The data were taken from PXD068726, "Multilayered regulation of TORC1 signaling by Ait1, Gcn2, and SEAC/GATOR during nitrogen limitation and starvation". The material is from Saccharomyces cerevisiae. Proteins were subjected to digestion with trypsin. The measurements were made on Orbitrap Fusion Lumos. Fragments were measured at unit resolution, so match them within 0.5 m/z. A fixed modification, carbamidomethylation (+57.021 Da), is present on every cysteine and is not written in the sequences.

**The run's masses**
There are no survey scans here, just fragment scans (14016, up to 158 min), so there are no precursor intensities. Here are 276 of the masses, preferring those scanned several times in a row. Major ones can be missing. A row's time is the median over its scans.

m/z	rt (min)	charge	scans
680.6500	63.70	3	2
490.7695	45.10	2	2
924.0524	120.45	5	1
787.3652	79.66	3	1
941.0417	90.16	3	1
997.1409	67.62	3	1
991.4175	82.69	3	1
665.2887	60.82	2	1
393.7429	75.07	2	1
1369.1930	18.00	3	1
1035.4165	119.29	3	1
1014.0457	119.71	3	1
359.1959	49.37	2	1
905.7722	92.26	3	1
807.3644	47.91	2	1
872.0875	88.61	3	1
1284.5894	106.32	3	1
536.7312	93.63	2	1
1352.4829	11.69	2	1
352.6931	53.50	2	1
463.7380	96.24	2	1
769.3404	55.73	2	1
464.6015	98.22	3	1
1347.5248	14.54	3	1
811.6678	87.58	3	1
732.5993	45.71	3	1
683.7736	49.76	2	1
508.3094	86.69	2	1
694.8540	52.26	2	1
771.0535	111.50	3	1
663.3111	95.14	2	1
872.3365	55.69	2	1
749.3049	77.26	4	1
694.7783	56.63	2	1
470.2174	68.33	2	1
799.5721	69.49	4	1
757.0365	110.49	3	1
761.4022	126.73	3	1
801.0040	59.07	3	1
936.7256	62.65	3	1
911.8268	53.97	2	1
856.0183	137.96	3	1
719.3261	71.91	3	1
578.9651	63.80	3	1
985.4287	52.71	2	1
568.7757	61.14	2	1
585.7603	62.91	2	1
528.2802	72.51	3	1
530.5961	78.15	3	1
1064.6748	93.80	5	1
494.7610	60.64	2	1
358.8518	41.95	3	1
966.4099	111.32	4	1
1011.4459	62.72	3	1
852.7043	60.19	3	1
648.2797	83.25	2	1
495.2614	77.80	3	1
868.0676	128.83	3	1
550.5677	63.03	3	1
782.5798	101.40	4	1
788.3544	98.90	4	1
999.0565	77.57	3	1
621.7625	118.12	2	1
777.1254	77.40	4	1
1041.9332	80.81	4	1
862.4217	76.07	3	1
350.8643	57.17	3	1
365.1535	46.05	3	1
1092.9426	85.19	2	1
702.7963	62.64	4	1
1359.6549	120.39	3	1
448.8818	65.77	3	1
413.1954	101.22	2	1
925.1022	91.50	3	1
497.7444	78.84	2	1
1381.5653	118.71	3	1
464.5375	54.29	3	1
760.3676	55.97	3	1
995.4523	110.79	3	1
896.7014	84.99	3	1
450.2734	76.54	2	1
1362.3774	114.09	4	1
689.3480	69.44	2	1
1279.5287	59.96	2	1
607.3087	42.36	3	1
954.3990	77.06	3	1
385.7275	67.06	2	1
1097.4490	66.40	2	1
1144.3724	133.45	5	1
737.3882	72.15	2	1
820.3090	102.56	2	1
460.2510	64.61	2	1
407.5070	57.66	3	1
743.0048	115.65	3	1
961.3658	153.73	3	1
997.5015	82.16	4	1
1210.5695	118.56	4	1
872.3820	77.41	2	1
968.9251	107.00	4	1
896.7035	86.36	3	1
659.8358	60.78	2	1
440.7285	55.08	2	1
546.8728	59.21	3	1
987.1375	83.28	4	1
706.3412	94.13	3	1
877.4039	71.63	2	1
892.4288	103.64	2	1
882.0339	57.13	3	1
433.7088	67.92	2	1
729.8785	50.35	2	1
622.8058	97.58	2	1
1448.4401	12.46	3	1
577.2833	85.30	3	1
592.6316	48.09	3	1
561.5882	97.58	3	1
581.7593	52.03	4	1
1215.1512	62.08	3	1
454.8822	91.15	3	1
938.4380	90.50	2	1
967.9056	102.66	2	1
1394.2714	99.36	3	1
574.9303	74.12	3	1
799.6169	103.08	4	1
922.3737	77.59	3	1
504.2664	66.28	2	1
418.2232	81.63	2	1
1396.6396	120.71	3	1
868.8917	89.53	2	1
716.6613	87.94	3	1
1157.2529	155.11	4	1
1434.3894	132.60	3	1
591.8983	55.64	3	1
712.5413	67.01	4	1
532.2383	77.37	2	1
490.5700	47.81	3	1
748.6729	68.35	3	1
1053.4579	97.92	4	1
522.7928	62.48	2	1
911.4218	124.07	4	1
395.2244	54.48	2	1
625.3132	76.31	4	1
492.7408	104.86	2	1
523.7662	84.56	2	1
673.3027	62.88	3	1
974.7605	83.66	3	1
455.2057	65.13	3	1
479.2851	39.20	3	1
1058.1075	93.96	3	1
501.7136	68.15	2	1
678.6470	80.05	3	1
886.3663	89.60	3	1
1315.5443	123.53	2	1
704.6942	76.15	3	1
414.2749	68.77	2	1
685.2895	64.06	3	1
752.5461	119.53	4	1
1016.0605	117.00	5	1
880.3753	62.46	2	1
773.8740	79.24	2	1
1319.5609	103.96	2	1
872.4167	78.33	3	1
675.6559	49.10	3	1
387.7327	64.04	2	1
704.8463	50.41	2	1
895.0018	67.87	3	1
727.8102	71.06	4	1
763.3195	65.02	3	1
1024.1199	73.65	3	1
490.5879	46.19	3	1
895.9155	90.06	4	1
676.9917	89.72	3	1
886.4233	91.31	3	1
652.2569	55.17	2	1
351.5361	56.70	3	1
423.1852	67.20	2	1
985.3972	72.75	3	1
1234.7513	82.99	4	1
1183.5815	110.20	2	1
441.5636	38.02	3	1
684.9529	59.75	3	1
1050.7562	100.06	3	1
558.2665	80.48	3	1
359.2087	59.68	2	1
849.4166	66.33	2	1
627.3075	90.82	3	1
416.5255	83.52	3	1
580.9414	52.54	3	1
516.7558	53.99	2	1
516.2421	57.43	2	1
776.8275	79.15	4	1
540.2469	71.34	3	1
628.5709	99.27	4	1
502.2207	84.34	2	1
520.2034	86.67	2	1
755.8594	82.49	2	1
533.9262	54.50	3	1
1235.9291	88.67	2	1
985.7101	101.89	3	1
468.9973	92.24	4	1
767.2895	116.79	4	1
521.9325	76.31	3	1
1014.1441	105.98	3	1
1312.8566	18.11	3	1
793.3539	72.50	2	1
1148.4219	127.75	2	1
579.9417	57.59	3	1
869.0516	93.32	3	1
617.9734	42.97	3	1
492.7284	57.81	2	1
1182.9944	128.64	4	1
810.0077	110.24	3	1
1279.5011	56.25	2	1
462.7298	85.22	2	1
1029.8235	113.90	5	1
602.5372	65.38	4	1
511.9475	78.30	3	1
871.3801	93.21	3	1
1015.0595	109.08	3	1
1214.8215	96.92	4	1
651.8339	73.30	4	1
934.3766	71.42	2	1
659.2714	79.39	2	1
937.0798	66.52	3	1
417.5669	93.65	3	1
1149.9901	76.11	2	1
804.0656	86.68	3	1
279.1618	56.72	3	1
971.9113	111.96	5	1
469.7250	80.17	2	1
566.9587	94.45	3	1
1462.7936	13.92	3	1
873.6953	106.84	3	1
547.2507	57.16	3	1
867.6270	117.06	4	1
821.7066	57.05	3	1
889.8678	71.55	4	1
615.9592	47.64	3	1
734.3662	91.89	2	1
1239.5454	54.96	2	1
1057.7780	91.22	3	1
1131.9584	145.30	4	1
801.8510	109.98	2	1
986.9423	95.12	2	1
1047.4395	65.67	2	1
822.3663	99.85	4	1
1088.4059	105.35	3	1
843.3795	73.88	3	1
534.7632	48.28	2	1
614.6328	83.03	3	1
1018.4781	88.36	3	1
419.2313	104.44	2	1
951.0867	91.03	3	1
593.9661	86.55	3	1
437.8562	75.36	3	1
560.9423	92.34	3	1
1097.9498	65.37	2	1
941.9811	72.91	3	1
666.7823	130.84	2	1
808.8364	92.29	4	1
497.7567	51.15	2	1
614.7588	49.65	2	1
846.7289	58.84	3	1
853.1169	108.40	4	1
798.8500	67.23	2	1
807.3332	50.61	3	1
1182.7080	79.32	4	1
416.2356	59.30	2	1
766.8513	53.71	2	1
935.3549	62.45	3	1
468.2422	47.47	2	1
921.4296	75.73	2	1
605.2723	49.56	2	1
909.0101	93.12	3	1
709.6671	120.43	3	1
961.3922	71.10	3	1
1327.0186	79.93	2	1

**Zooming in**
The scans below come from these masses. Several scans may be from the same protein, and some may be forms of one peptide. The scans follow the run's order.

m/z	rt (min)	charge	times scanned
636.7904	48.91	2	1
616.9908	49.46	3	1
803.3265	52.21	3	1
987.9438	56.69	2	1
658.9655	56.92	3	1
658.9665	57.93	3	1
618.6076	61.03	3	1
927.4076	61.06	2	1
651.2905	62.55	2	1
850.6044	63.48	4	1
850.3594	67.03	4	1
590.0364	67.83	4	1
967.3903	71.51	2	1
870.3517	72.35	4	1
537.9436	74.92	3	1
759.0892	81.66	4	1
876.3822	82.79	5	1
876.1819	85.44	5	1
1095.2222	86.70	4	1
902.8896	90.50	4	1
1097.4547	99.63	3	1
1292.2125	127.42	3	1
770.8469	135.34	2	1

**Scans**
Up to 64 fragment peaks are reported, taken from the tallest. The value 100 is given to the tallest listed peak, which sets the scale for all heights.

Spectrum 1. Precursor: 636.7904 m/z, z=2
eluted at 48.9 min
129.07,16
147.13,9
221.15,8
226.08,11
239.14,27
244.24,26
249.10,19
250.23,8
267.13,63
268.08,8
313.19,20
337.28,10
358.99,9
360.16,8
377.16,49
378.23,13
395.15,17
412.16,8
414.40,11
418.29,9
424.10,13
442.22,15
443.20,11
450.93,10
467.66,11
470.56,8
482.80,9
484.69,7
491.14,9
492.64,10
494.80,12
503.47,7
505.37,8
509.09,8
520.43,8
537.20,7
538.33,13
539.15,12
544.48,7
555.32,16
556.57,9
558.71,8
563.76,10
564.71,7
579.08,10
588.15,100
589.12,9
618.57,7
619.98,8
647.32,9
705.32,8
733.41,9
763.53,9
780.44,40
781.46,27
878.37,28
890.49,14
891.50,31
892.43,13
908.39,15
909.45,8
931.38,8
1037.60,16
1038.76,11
Best hit: HEQPQIES(+79.97)PK - high
Annotated peaks: 129.07 is y1-H2O, 147.13 is y1, 226.08 is y2-H2O, 239.14 is a2, 244.24 is y2, 249.10 is b2-H2O, 267.13 is b2, 313.19 is y3-H3PO4, 377.16 is b3-H2O, 395.15 is b3, 442.22 is y4-H3PO4, 555.32 is y5-H3PO4, 588.15 is parent-H3PO4^2+, 705.32 is a6, 733.41 is b6, 780.44 is y7-H3PO4, 878.37 is y7, 908.39 is y8-H3PO4, 909.45 is y8-H3PO4 M+1, 931.38 is b8-H3PO4, 1037.60 is y9-H3PO4, 1038.76 is y9-H3PO4 M+1

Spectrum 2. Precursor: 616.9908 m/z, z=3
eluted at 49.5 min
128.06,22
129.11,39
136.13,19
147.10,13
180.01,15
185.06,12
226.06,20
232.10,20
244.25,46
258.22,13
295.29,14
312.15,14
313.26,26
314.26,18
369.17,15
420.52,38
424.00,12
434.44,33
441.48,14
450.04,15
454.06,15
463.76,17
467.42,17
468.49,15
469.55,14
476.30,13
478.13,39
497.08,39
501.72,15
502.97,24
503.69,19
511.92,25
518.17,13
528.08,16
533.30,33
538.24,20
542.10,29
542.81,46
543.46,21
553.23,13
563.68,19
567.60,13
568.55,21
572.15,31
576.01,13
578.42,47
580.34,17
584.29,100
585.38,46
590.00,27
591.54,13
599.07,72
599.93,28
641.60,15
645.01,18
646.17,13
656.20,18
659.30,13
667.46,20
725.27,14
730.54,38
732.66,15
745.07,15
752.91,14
Best hit: RTLSNTGHSEIIKS(+79.97)PK with an M+1 precursor - medium
Annotated peaks: 129.11 is a1 or y1-H2O, 147.10 is y1, 244.25 is y2, 258.22 is b2, 313.26 is y3-H3PO4, 434.44 is b8^2+, 478.13 is b9^2+, 584.29 is parent-H3PO4^3+, 590.00 is y11-H3PO4^2+ or b11-H2O^2+, 599.07 is b11^2+, 667.46 is y6-H3PO4, 730.54 is b7

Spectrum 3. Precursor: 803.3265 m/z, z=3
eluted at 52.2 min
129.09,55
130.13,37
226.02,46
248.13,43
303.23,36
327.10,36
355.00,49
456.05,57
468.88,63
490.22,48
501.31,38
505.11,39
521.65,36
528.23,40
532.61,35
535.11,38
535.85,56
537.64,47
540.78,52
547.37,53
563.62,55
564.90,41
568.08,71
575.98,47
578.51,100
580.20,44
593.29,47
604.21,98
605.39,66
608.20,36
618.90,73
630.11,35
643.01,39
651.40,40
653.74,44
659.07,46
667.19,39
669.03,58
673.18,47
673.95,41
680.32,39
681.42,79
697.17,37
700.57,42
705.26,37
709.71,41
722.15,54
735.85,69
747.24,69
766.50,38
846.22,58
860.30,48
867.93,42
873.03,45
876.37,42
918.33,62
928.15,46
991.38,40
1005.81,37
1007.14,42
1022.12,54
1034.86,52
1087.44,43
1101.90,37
Best hit: ENENATSEKDS(+79.97)DSNSNDLETK with an M+1 precursor - very low / ENENATSEKDSDSNS(+79.97)NDLETK with an M+1 precursor - very low / ENENATSEKDSDS(+79.97)NSNDLETK with an M+1 precursor - very low / ENENATS(+79.97)EKDSDSNSNDLETK with an M+1 precursor - very low
Annotated peaks, taking the likeliest candidate: 248.13 is y2, 490.22 is y4

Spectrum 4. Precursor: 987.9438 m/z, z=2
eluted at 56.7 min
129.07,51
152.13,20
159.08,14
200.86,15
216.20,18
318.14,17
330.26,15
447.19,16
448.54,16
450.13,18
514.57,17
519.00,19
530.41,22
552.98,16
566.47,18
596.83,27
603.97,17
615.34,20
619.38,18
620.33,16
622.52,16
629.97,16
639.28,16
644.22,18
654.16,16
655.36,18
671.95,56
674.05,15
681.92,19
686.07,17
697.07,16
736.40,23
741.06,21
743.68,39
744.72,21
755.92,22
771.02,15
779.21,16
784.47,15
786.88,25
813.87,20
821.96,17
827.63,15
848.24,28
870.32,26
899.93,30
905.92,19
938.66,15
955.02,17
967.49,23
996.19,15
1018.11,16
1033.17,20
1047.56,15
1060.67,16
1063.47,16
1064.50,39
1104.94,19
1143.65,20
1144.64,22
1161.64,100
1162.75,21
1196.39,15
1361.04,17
Best hit: SKTS(+79.97)AQMPPPHENIDDK - very low / S(+79.97)KTSAQMPPPHENIDDK - very low / SKT(+79.97)SAQMPPPHENIDDK - very low
Annotated peaks, taking the likeliest candidate: 129.07 is y1-H2O, 216.20 is b2, 655.36 is a6, 743.68 is b13^2+, 870.32 is y7, 967.49 is y8, 1047.56 is y9-NH3, 1064.50 is y9, 1144.64 is b11-H3PO4, 1161.64 is y10, 1162.75 is y10 M+1

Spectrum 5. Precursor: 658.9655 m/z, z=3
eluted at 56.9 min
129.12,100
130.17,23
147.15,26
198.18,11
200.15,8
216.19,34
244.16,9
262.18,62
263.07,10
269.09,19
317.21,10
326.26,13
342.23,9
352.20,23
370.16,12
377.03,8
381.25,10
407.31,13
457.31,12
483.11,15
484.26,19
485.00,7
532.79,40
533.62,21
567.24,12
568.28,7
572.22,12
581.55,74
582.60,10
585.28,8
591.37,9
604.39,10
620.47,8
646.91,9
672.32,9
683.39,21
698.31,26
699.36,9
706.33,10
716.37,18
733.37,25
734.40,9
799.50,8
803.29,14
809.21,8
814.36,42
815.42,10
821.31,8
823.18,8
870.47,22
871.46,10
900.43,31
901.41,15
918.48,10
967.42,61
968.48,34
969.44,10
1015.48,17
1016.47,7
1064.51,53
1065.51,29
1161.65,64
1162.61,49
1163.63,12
Best hit: SKTS(+79.97)AQMPPPHENIDDK - medium / SKT(+79.97)SAQMPPPHENIDDK - very low
Annotated peaks, taking the likeliest candidate: 129.12 is y1-H2O, 147.15 is y1, 198.18 is b2-H2O, 216.19 is b2, 244.16 is y2-H2O, 262.18 is y2, 317.21 is b3, 342.23 is b6^2+, 407.31 is b8-H3PO4^2+, 457.31 is b5-H3PO4, 484.26 is b4 or y8^2+, 532.79 is y9^2+, 581.55 is y10^2+, 585.28 is b6-H3PO4, 604.39 is y5, 646.91 is y11^2+, 683.39 is b6, 716.37 is b7-H3PO4 or y6-NH3, 733.37 is y6, 734.40 is y6 M+1, 814.36 is b7, 815.42 is b7 M+1, 870.47 is y7, 871.46 is y7 M+1, 967.42 is y8, 968.48 is y8 M+1, 1064.51 is y9, 1065.51 is y9 M+1, 1161.65 is y10, 1162.61 is y10 M+1

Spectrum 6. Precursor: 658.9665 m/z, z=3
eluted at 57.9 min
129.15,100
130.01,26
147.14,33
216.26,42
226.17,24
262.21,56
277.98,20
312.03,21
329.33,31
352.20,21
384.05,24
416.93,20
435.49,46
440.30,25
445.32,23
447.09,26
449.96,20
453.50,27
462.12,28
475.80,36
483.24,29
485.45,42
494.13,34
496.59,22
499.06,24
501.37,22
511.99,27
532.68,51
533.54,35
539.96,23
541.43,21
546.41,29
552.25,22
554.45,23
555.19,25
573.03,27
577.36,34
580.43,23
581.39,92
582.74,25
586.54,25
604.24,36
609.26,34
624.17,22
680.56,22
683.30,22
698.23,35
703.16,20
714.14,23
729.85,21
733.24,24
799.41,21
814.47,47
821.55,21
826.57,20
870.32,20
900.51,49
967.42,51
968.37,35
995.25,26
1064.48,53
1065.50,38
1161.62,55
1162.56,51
Best hit: SKTS(+79.97)AQMPPPHENIDDK - low / SKT(+79.97)SAQMPPPHENIDDK - low / S(+79.97)KTSAQMPPPHENIDDK - very low
Annotated peaks, taking the likeliest candidate: 129.15 is y1-H2O, 147.14 is y1, 216.26 is b2, 262.21 is y2, 532.68 is y9^2+, 555.19 is b5, 573.03 is b11-H3PO4^2+ or y10-NH3^2+, 581.39 is y10^2+, 604.24 is y5, 683.30 is b6, 733.24 is y6, 814.47 is b7, 870.32 is y7, 967.42 is y8, 968.37 is y8 M+1, 1064.48 is y9, 1065.50 is y9 M+1, 1161.62 is y10, 1162.56 is y10 M+1

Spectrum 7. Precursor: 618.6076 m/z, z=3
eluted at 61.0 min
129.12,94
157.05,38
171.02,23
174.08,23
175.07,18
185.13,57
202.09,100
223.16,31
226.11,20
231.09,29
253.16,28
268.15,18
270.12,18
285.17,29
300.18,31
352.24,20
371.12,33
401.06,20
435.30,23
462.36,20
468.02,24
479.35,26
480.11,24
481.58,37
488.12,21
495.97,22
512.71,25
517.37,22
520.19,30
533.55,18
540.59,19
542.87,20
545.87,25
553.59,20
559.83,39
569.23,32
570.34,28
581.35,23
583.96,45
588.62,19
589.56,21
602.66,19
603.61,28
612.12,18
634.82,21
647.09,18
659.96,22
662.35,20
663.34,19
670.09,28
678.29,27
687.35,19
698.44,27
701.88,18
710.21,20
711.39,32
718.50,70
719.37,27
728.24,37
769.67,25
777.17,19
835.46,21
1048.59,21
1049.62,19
Best hit: NST(+79.97)PSDASSTKNTDHIV - very low / NSTPSDASS(+79.97)TKNTDHIV - very low / NSTPSDASST(+79.97)KNTDHIV - very low / NSTPSDAS(+79.97)STKNTDHIV - very low
Annotated peaks, taking the likeliest candidate: 174.08 is a2, 202.09 is b2, 231.09 is y2, 285.17 is b3-H3PO4, 698.44 is y6

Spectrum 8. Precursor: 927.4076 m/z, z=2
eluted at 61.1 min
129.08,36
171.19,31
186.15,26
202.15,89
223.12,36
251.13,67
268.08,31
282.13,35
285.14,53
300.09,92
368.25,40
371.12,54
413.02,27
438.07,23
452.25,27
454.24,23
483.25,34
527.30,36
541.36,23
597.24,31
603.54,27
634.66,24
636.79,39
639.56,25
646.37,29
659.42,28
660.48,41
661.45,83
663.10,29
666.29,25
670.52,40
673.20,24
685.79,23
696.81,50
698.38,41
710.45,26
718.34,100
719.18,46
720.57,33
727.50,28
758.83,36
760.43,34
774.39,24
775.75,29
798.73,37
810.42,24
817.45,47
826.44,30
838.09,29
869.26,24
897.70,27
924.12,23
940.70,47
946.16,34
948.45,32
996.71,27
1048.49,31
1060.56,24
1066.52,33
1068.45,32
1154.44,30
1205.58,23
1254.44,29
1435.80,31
Best hit: NSTPSDASS(+79.97)TKNTDHIV - low / NSTPSDASST(+79.97)KNTDHIV - very low / NSTPSDAS(+79.97)STKNTDHIV - very low / NST(+79.97)PSDASSTKNTDHIV - very low
Annotated peaks, taking the likeliest candidate: 202.15 is b2, 285.14 is b3-H2O, 368.25 is y3, 483.25 is y4, 673.20 is b7, 698.38 is y6, 727.50 is y14-H3PO4^2+, 760.43 is b8, 826.44 is y7

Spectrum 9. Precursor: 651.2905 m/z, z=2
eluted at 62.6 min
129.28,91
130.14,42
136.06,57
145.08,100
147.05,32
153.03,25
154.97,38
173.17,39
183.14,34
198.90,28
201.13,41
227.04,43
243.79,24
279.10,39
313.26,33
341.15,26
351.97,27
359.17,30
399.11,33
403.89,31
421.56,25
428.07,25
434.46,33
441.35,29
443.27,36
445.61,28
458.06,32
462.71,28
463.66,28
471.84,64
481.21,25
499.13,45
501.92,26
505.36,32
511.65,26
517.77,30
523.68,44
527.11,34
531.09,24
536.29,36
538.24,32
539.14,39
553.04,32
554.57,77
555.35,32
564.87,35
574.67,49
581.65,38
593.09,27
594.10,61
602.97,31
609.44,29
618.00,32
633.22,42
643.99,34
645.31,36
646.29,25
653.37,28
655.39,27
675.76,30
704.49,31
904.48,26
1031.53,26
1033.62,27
Best hit: TAS(+79.97)SETAENIAK - medium / TASS(+79.97)ETAENIAK - very low / T(+79.97)ASSETAENIAK - very low
Annotated peaks, taking the likeliest candidate: 145.08 is a2, 147.05 is y1, 173.17 is b2, 313.26 is y3-H2O, 538.24 is b5-H2O, 645.31 is y6, 1031.53 is y10-H3PO4

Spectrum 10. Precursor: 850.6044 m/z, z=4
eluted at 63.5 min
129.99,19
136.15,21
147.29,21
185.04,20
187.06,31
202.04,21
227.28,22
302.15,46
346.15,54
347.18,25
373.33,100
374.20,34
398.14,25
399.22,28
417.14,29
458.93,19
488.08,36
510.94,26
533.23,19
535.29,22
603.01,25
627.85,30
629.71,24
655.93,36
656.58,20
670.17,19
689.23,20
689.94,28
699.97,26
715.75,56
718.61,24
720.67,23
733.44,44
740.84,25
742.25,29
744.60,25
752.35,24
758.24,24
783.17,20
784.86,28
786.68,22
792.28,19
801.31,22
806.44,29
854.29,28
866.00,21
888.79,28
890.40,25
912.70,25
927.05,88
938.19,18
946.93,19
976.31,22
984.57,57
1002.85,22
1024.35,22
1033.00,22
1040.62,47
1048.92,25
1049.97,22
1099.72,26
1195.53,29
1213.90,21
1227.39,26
Best hit: ADDDVSNNDEEVEN(+0.98)GLDHGNSNDRNNADPEK - medium
Annotated peaks: 187.06 is b2, 302.15 is b3, 373.33 is y3, 374.20 is y3 M+1, 399.22 is b4-H2O, 417.14 is b4, 488.08 is y4, 699.97 is y19^3+, 715.75 is y13^2+, 927.05 is y17^2+, 984.57 is y18^2+, 1048.92 is y19^2+, 1227.39 is y22^2+

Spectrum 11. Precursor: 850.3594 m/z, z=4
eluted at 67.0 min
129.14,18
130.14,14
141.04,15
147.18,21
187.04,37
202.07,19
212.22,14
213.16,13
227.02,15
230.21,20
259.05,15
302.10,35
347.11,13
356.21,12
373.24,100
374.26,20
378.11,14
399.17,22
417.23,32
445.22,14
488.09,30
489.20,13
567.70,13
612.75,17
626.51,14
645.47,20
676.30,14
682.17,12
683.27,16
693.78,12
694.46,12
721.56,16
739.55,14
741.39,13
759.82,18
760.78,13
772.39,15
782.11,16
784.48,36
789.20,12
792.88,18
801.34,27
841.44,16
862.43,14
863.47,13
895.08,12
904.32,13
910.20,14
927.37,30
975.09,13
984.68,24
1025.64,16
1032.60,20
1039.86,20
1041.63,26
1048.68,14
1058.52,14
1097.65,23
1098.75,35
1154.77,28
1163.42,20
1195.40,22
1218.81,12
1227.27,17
Best hit: ADDDVSNNDEEVENGLDHGNSNDRNNADPEK - high
Annotated peaks: 129.14 is y1-H2O, 147.18 is y1, 187.04 is b2, 302.10 is b3, 356.21 is y3-NH3, 373.24 is y3, 374.26 is y3 M+1, 399.17 is b4-H2O, 417.23 is b4, 488.09 is y4, 489.20 is y4 M+1, 784.48 is y14^2+, 895.08 is y24^3+, 927.37 is y17^2+, 1048.68 is y19^2+, 1058.52 is y9, 1227.27 is y22^2+

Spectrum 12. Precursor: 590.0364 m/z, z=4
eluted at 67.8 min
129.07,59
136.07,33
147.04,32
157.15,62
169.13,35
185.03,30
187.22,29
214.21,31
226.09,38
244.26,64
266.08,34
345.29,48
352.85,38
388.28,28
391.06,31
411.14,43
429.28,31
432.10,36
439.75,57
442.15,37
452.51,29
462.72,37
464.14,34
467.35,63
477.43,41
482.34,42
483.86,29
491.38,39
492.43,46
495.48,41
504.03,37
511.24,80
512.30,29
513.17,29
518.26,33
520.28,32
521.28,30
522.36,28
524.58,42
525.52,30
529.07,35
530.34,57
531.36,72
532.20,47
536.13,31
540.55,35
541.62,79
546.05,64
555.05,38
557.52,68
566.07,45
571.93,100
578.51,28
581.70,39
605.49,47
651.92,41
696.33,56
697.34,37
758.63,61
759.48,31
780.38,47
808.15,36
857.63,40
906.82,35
Best hit: QDTTTPVVDKHEQPQIES(+79.97)PK - high
Annotated peaks: 147.04 is y1, 244.26 is y2 or b2, 345.29 is b3, 411.14 is y3, 758.63 is y12^2+, 808.15 is y13^2+, 857.63 is y14^2+

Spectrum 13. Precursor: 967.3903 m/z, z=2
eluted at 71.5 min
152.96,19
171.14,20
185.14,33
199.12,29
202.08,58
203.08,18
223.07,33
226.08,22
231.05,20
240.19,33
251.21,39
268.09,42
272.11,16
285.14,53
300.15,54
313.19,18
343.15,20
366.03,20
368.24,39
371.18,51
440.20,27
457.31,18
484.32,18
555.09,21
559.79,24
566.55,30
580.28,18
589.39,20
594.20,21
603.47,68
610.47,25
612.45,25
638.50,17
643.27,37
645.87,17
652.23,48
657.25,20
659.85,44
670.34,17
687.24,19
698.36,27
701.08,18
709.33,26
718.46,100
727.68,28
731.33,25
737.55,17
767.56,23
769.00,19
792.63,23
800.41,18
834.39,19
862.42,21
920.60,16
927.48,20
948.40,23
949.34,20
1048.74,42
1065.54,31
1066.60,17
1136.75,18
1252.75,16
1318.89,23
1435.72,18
Best hit: NST(+79.97)PSDASS(+79.97)TKNTDHIV - low / NST(+79.97)PSDAS(+79.97)STKNTDHIV - very low / NST(+79.97)PS(+79.97)DASSTKNTDHIV - very low / NST(+79.97)PSDASST(+79.97)KNTDHIV - very low
Annotated peaks, taking the likeliest candidate: 185.14 is b2-NH3, 202.08 is b2, 231.05 is y2, 285.14 is b3-H3PO4, 366.03 is b3-NH3, 368.24 is y3, 698.36 is y6, 727.68 is y13^2+ or y14-H3PO4^2+, 927.48 is y8, 1252.75 is y11

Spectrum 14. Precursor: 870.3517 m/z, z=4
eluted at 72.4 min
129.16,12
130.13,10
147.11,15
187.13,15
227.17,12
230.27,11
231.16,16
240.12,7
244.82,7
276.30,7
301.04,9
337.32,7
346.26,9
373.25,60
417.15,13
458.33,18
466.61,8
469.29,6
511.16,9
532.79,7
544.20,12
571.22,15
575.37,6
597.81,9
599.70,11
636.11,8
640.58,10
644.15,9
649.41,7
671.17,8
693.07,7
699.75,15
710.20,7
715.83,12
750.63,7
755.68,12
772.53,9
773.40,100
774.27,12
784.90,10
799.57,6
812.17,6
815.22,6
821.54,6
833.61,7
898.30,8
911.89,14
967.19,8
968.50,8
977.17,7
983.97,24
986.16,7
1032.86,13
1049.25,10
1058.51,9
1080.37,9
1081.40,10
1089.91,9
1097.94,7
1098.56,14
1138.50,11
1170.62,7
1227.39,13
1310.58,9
Relative to scan 11, the neutral mass is about 79.97 Da heavier. The peaks in common include that scan's b2, b4, y1, y3, y9 and y22^2+.
Best hit: ADDDVS(+79.97)NNDEEVENGLDHGNSNDRNNADPEK - high
Annotated peaks: 129.16 is y1-H2O, 147.11 is y1, 187.13 is b2, 244.82 is y4^2+, 276.30 is y2, 337.32 is y6^2+, 373.25 is y3, 417.15 is b4, 715.83 is y13^2+, 898.30 is y16^2+ or b24^3+, 983.97 is y18^2+, 1058.51 is y9, 1097.94 is y20^2+, 1227.39 is y22^2+

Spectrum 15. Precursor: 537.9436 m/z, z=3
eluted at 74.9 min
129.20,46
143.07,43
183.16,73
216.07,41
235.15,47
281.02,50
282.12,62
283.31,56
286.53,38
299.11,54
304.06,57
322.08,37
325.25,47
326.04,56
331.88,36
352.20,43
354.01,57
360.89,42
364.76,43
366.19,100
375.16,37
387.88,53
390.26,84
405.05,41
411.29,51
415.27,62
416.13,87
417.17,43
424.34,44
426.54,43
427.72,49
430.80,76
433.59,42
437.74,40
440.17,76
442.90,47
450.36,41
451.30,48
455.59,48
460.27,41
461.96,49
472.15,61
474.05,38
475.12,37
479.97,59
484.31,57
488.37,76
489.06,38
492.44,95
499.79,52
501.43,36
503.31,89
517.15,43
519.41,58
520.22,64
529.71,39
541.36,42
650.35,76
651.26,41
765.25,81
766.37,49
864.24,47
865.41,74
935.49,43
Best hit: RKS(+79.97)PQAVDFLSQR - high
Annotated peaks: 129.20 is a1, 390.26 is y3, 424.34 is b7^2+ or a3, 503.31 is y4, 650.35 is y5, 651.26 is y5 M+1, 765.25 is y6, 766.37 is y6 M+1, 935.49 is y8

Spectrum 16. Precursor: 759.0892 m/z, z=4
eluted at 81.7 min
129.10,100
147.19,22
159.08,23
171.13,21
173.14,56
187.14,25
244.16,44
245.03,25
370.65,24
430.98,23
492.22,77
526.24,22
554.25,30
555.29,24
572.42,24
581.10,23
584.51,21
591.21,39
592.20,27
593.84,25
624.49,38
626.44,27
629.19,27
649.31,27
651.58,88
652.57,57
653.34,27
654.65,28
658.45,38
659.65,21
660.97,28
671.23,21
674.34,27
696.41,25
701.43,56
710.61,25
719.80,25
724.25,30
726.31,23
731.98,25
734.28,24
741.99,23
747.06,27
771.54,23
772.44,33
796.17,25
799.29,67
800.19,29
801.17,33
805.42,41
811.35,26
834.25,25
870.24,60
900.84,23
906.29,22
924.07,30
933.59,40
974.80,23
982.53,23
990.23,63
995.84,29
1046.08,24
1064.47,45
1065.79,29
Best hit: RQS(+79.97)EAFAGQNEDEADLKDDGSVVSGSNK - high
Annotated peaks: 129.10 is a1 or y1-H2O, 147.19 is y1, 244.16 is y2-NH3, 492.22 is y5, 554.25 is b5-H3PO4, 581.10 is b4, 591.21 is y6, 658.45 is b12-H3PO4^2+, 799.29 is b6, 800.19 is b6 M+1, 811.35 is y16^2+, 870.24 is b7, 924.07 is y18-H2O^2+, 990.23 is y19^2+, 1064.47 is y11

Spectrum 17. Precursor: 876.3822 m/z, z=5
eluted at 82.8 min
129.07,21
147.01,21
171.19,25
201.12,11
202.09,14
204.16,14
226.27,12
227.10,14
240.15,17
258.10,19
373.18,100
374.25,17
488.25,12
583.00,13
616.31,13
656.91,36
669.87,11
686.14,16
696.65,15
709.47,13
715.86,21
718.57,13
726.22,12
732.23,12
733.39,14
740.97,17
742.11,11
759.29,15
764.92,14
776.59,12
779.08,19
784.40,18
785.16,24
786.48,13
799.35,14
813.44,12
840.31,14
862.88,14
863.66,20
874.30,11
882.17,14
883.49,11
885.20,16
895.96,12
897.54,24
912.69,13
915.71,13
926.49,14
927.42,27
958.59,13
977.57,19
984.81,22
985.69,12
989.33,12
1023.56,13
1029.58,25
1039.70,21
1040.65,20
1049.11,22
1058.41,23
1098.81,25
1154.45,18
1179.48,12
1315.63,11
Best hit: IGSSADVIRADDDVS(+79.97)NNDEEVENGLDHGNSNDRNNADPEK with an M+1 precursor - medium / IGSSADVIRADDDVSNNDEEVENGLDHGNS(+79.97)NDRNNADPEK with an M+1 precursor - very low / IGS(+79.97)SADVIRADDDVSNNDEEVENGLDHGNSNDRNNADPEK with an M+1 precursor - very low
Annotated peaks, taking the likeliest candidate: 129.07 is y1-H2O, 147.01 is y1, 171.19 is b2, 240.15 is b3-H2O, 258.10 is b3, 373.18 is y3, 374.25 is y3 M+1, 488.25 is y4, 715.86 is y13^2+, 784.40 is y14^2+, 799.35 is b16-H3PO4^2+, 1058.41 is y9, 1315.63 is b13

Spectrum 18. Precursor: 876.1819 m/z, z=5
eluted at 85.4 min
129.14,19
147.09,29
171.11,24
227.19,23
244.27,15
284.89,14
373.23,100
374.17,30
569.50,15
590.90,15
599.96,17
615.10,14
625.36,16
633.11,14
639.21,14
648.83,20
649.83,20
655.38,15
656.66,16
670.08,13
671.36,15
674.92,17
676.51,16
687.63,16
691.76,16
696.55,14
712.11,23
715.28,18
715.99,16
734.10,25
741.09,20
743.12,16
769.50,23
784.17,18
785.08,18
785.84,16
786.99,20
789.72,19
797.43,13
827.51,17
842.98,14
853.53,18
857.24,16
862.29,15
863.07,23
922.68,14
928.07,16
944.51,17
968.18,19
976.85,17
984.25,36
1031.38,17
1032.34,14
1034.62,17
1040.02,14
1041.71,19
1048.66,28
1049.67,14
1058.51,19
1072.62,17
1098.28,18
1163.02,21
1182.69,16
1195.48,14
Relative to scan 14, this peptide measures about 898.50 Da heavier. The peaks in common include that scan's y1, y3, y9, y13^2+, y18^2+ and y20^2+.
Best hit: IGS(+79.97)SADVIRADDDVSNNDEEVENGLDHGNSNDRNNADPEK - low / IGSS(+79.97)ADVIRADDDVSNNDEEVENGLDHGNSNDRNNADPEK - very low / IGSSADVIRADDDVS(+79.97)NNDEEVENGLDHGNSNDRNNADPEK - very low
Annotated peaks, taking the likeliest candidate: 129.14 is y1-H2O, 147.09 is y1, 171.11 is b2, 373.23 is y3, 374.17 is y3 M+1, 715.99 is y13^2+, 984.25 is y18^2+, 1048.66 is y19^2+, 1058.51 is y9, 1098.28 is y20^2+

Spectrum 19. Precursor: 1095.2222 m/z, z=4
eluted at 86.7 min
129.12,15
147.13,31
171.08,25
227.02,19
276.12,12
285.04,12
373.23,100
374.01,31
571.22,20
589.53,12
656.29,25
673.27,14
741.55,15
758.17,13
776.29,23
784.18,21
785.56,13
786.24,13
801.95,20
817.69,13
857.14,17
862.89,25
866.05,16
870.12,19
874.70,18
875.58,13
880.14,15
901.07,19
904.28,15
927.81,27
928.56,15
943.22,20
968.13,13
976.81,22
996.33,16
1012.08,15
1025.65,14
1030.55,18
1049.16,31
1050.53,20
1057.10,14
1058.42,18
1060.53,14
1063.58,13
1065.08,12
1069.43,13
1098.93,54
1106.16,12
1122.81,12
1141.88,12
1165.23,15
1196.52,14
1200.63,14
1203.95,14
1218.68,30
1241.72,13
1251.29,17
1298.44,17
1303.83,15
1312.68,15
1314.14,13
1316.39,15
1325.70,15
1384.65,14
Relative to scan 14, this peptide measures about 899.48 Da heavier. Shared peaks include that scan's y1, y2, y3 and y9.
Best hit: IGSS(+79.97)ADVIRADDDVSNNDEEVEN(+0.98)GLDHGNSNDRNNADPEK - low / IGSS(+79.97)ADVIRADDDVSNNDEEVENGLDHGNSN(+0.98)DRNNADPEK - very low / IGSS(+79.97)ADVIRADDDVSNN(+0.98)DEEVENGLDHGNSNDRNNADPEK - very low
Annotated peaks, taking the likeliest candidate: 129.12 is y1-H2O, 147.13 is y1, 171.08 is b2, 276.12 is y2, 373.23 is y3, 656.29 is y6-NH3, 673.27 is y6, 1049.16 is y19^2+, 1050.53 is b10, 1058.42 is y9, 1098.93 is y20^2+, 1218.68 is y22-H2O^2+

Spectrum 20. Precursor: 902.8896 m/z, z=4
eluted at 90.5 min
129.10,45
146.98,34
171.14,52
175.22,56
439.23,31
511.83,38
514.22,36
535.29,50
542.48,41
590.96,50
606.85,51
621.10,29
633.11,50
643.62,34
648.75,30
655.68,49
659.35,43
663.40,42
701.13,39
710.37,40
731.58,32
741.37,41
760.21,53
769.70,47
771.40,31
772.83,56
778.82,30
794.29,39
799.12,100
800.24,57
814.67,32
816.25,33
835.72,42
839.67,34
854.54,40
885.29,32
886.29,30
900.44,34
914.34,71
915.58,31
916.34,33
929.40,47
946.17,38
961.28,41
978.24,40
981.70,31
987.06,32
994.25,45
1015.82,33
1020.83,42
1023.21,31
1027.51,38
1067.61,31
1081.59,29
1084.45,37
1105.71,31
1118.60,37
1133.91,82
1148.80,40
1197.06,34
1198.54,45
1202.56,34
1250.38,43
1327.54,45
Best hit: IGSS(+79.97)ADVIRADDDVSNNDEEVENGLDHGNSNDR - low / IGS(+79.97)SADVIRADDDVSNNDEEVENGLDHGNSNDR - low
Annotated peaks, taking the likeliest candidate: 171.14 is b2, 175.22 is y1, 710.37 is b7, 900.44 is y16^2+, 914.34 is y8, 1027.51 is y9, 1084.45 is y10, 1198.54 is y11, 1327.54 is y12

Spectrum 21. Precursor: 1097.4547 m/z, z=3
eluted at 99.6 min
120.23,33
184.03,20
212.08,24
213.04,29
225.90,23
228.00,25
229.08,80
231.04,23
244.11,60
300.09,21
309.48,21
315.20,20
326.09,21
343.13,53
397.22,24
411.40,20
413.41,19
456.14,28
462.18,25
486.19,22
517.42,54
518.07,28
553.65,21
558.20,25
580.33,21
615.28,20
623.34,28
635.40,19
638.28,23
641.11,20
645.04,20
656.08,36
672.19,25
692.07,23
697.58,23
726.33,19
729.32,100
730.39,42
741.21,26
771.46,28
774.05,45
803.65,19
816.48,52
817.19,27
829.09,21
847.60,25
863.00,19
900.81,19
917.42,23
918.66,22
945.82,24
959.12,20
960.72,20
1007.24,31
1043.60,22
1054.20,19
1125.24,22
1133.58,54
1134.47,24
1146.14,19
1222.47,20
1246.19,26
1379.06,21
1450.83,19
Best hit: NNNINSNSDDDDDEFGDFQSETSPDTTAPK with an M+1 precursor - fairly high
Annotated peaks: 120.23 is imm F, 212.08 is b2-NH3, 229.08 is b2, 244.11 is y2, 315.20 is y3, 326.09 is b3-NH3, 343.13 is b3, 456.14 is b4, 517.42 is y5, 615.28 is y6-NH3, 729.32 is y7, 730.39 is y7 M+1, 771.46 is b7, 816.48 is y8, 917.42 is y9, 1133.58 is y11, 1134.47 is y11 M+1

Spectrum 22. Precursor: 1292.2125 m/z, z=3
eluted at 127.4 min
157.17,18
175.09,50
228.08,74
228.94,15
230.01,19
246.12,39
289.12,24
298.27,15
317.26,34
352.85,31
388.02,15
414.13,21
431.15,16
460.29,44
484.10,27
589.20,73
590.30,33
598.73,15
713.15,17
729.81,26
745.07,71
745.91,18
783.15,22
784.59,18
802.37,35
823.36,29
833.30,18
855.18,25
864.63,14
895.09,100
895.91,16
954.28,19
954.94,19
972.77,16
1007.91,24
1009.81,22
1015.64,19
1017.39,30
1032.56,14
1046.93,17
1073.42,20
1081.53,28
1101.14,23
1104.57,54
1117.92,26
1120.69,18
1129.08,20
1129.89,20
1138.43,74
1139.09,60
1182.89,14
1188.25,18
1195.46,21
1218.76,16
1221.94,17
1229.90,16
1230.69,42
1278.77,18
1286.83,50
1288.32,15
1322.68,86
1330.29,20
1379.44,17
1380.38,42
Best hit: SSAAASDNDSIDAIS(+79.97)DLEEDANDGLVDRDEDEGVER - fairly high
Annotated peaks: 157.17 is y1-H2O or b2-H2O, 175.09 is b2 or y1, 228.08 is b3-H2O, 246.12 is b3, 317.26 is b4, 352.85 is y6^2+ or b8^2+, 460.29 is y4, 589.20 is y5, 745.07 is y13^2+, 802.37 is y14^2+ or b9-NH3, 833.30 is y7, 895.09 is y16^2+, 1007.91 is y18-H2O^2+, 1017.39 is y18^2+, 1081.53 is y19^2+, 1104.57 is y9, 1129.08 is y20-H2O^2+, 1138.43 is y20^2+, 1195.46 is y21^2+

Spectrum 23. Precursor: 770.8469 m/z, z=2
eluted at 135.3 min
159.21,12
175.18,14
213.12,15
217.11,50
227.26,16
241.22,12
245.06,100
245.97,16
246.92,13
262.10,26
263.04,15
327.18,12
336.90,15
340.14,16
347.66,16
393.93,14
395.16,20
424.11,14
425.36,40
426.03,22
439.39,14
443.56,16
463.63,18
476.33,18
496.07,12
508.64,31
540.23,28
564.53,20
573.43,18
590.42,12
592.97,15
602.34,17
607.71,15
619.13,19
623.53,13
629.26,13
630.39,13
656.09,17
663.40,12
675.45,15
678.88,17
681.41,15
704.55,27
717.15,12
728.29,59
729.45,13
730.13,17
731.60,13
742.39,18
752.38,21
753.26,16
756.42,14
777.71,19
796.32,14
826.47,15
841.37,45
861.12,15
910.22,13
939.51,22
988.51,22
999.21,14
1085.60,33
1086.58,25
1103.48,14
Best hit: EDLPFIGYT(+79.97)YSR - fairly high
Annotated peaks: 175.18 is y1, 217.11 is a2, 245.06 is b2, 262.10 is y2, 425.36 is y3, 602.34 is b5, 728.29 is y6-H3PO4, 729.45 is y6-H3PO4 M+1, 752.38 is y5-NH3, 826.47 is y6, 841.37 is y7-H3PO4, 939.51 is y7, 988.51 is y8-H3PO4, 1085.60 is y9-H3PO4, 1086.58 is y8

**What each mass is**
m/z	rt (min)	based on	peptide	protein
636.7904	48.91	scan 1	HEQPQIES(+79.97)PK	CFD1
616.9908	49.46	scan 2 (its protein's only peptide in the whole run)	RTLSNTGHSEIIKS(+79.97)PK with an M+1 precursor (uncertain)	YHP1, if the peptide is right (rests on one peptide)
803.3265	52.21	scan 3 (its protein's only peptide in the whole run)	ENENATSEKDS(+79.97)DSNSNDLETK with an M+1 precursor (only a guess)	FKH2, if the peptide is right (rests on one peptide)
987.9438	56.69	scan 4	SKTS(+79.97)AQMPPPHENIDDK (site uncertain)	MEP2
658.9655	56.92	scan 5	SKTS(+79.97)AQMPPPHENIDDK (site uncertain)	MEP2
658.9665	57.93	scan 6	SKTS(+79.97)AQMPPPHENIDDK (site uncertain)	MEP2
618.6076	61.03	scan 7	NST(+79.97)PSDASSTKNTDHIV (only a guess)	MEP2, if the peptide is right
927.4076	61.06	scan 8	NSTPSDASS(+79.97)TKNTDHIV (site uncertain)	MEP2
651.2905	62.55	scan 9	TAS(+79.97)SETAENIAK (site uncertain)	NPA3
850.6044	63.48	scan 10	ADDDVSNNDEEVEN(+0.98)GLDHGNSNDRNNADPEK (uncertain)	TOM1, if the peptide is right
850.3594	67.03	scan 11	ADDDVSNNDEEVENGLDHGNSNDRNNADPEK	TOM1
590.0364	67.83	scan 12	QDTTTPVVDKHEQPQIES(+79.97)PK	CFD1
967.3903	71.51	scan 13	NST(+79.97)PSDASS(+79.97)TKNTDHIV (site uncertain)	MEP2
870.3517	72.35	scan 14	ADDDVS(+79.97)NNDEEVENGLDHGNSNDRNNADPEK	TOM1
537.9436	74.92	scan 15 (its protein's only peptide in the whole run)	RKS(+79.97)PQAVDFLSQR	YHP1 (rests on one peptide)
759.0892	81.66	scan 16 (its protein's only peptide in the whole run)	RQS(+79.97)EAFAGQNEDEADLKDDGSVVSGSNK	TOM71 (rests on one peptide)
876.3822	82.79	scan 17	IGSSADVIRADDDVS(+79.97)NNDEEVENGLDHGNSNDRNNADPEK with an M+1 precursor (site uncertain)	TOM1
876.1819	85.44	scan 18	IGS(+79.97)SADVIRADDDVSNNDEEVENGLDHGNSNDRNNADPEK (site uncertain)	TOM1
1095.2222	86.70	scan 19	IGSS(+79.97)ADVIRADDDVSNNDEEVEN(+0.98)GLDHGNSNDRNNADPEK (uncertain)	TOM1, if the peptide is right
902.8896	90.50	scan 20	IGSS(+79.97)ADVIRADDDVSNNDEEVENGLDHGNSNDR (site uncertain)	TOM1
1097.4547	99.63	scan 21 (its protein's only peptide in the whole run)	NNNINSNSDDDDDEFGDFQSETSPDTTAPK with an M+1 precursor	ENT5 (rests on one peptide)
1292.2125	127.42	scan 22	SSAAASDNDSIDAIS(+79.97)DLEEDANDGLVDRDEDEGVER	NPA3
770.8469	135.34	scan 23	EDLPFIGYT(+79.97)YSR	CBK1

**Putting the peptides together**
- Scans 1 and 12: 2 peptides of Cytosolic Fe-S cluster assembly factor CFD1 (CFD1, P40558). These scans cover residues 274-293 of its 293 residues.
- Scans 4, 5, 6, 8 and 13: 2 peptides of Ammonium transporter MEP2 (MEP2, P41948). These scans cover residues 457-473 and 483-499 of its 499 residues. Scan 7 may belong here too.
- Scans 9 and 22: 2 peptides of GPN-loop GTPase 1 (NPA3, P47122). These scans cover residues 299-334 and 370-381 of its 385 residues.
- Scans 11, 14, 17, 18 and 20: 3 peptides of E3 ubiquitin-protein ligase TOM1 (TOM1, Q03280). These scans cover residues 2404-2443 of its 3268 residues. Scans 10 and 19 may belong here too.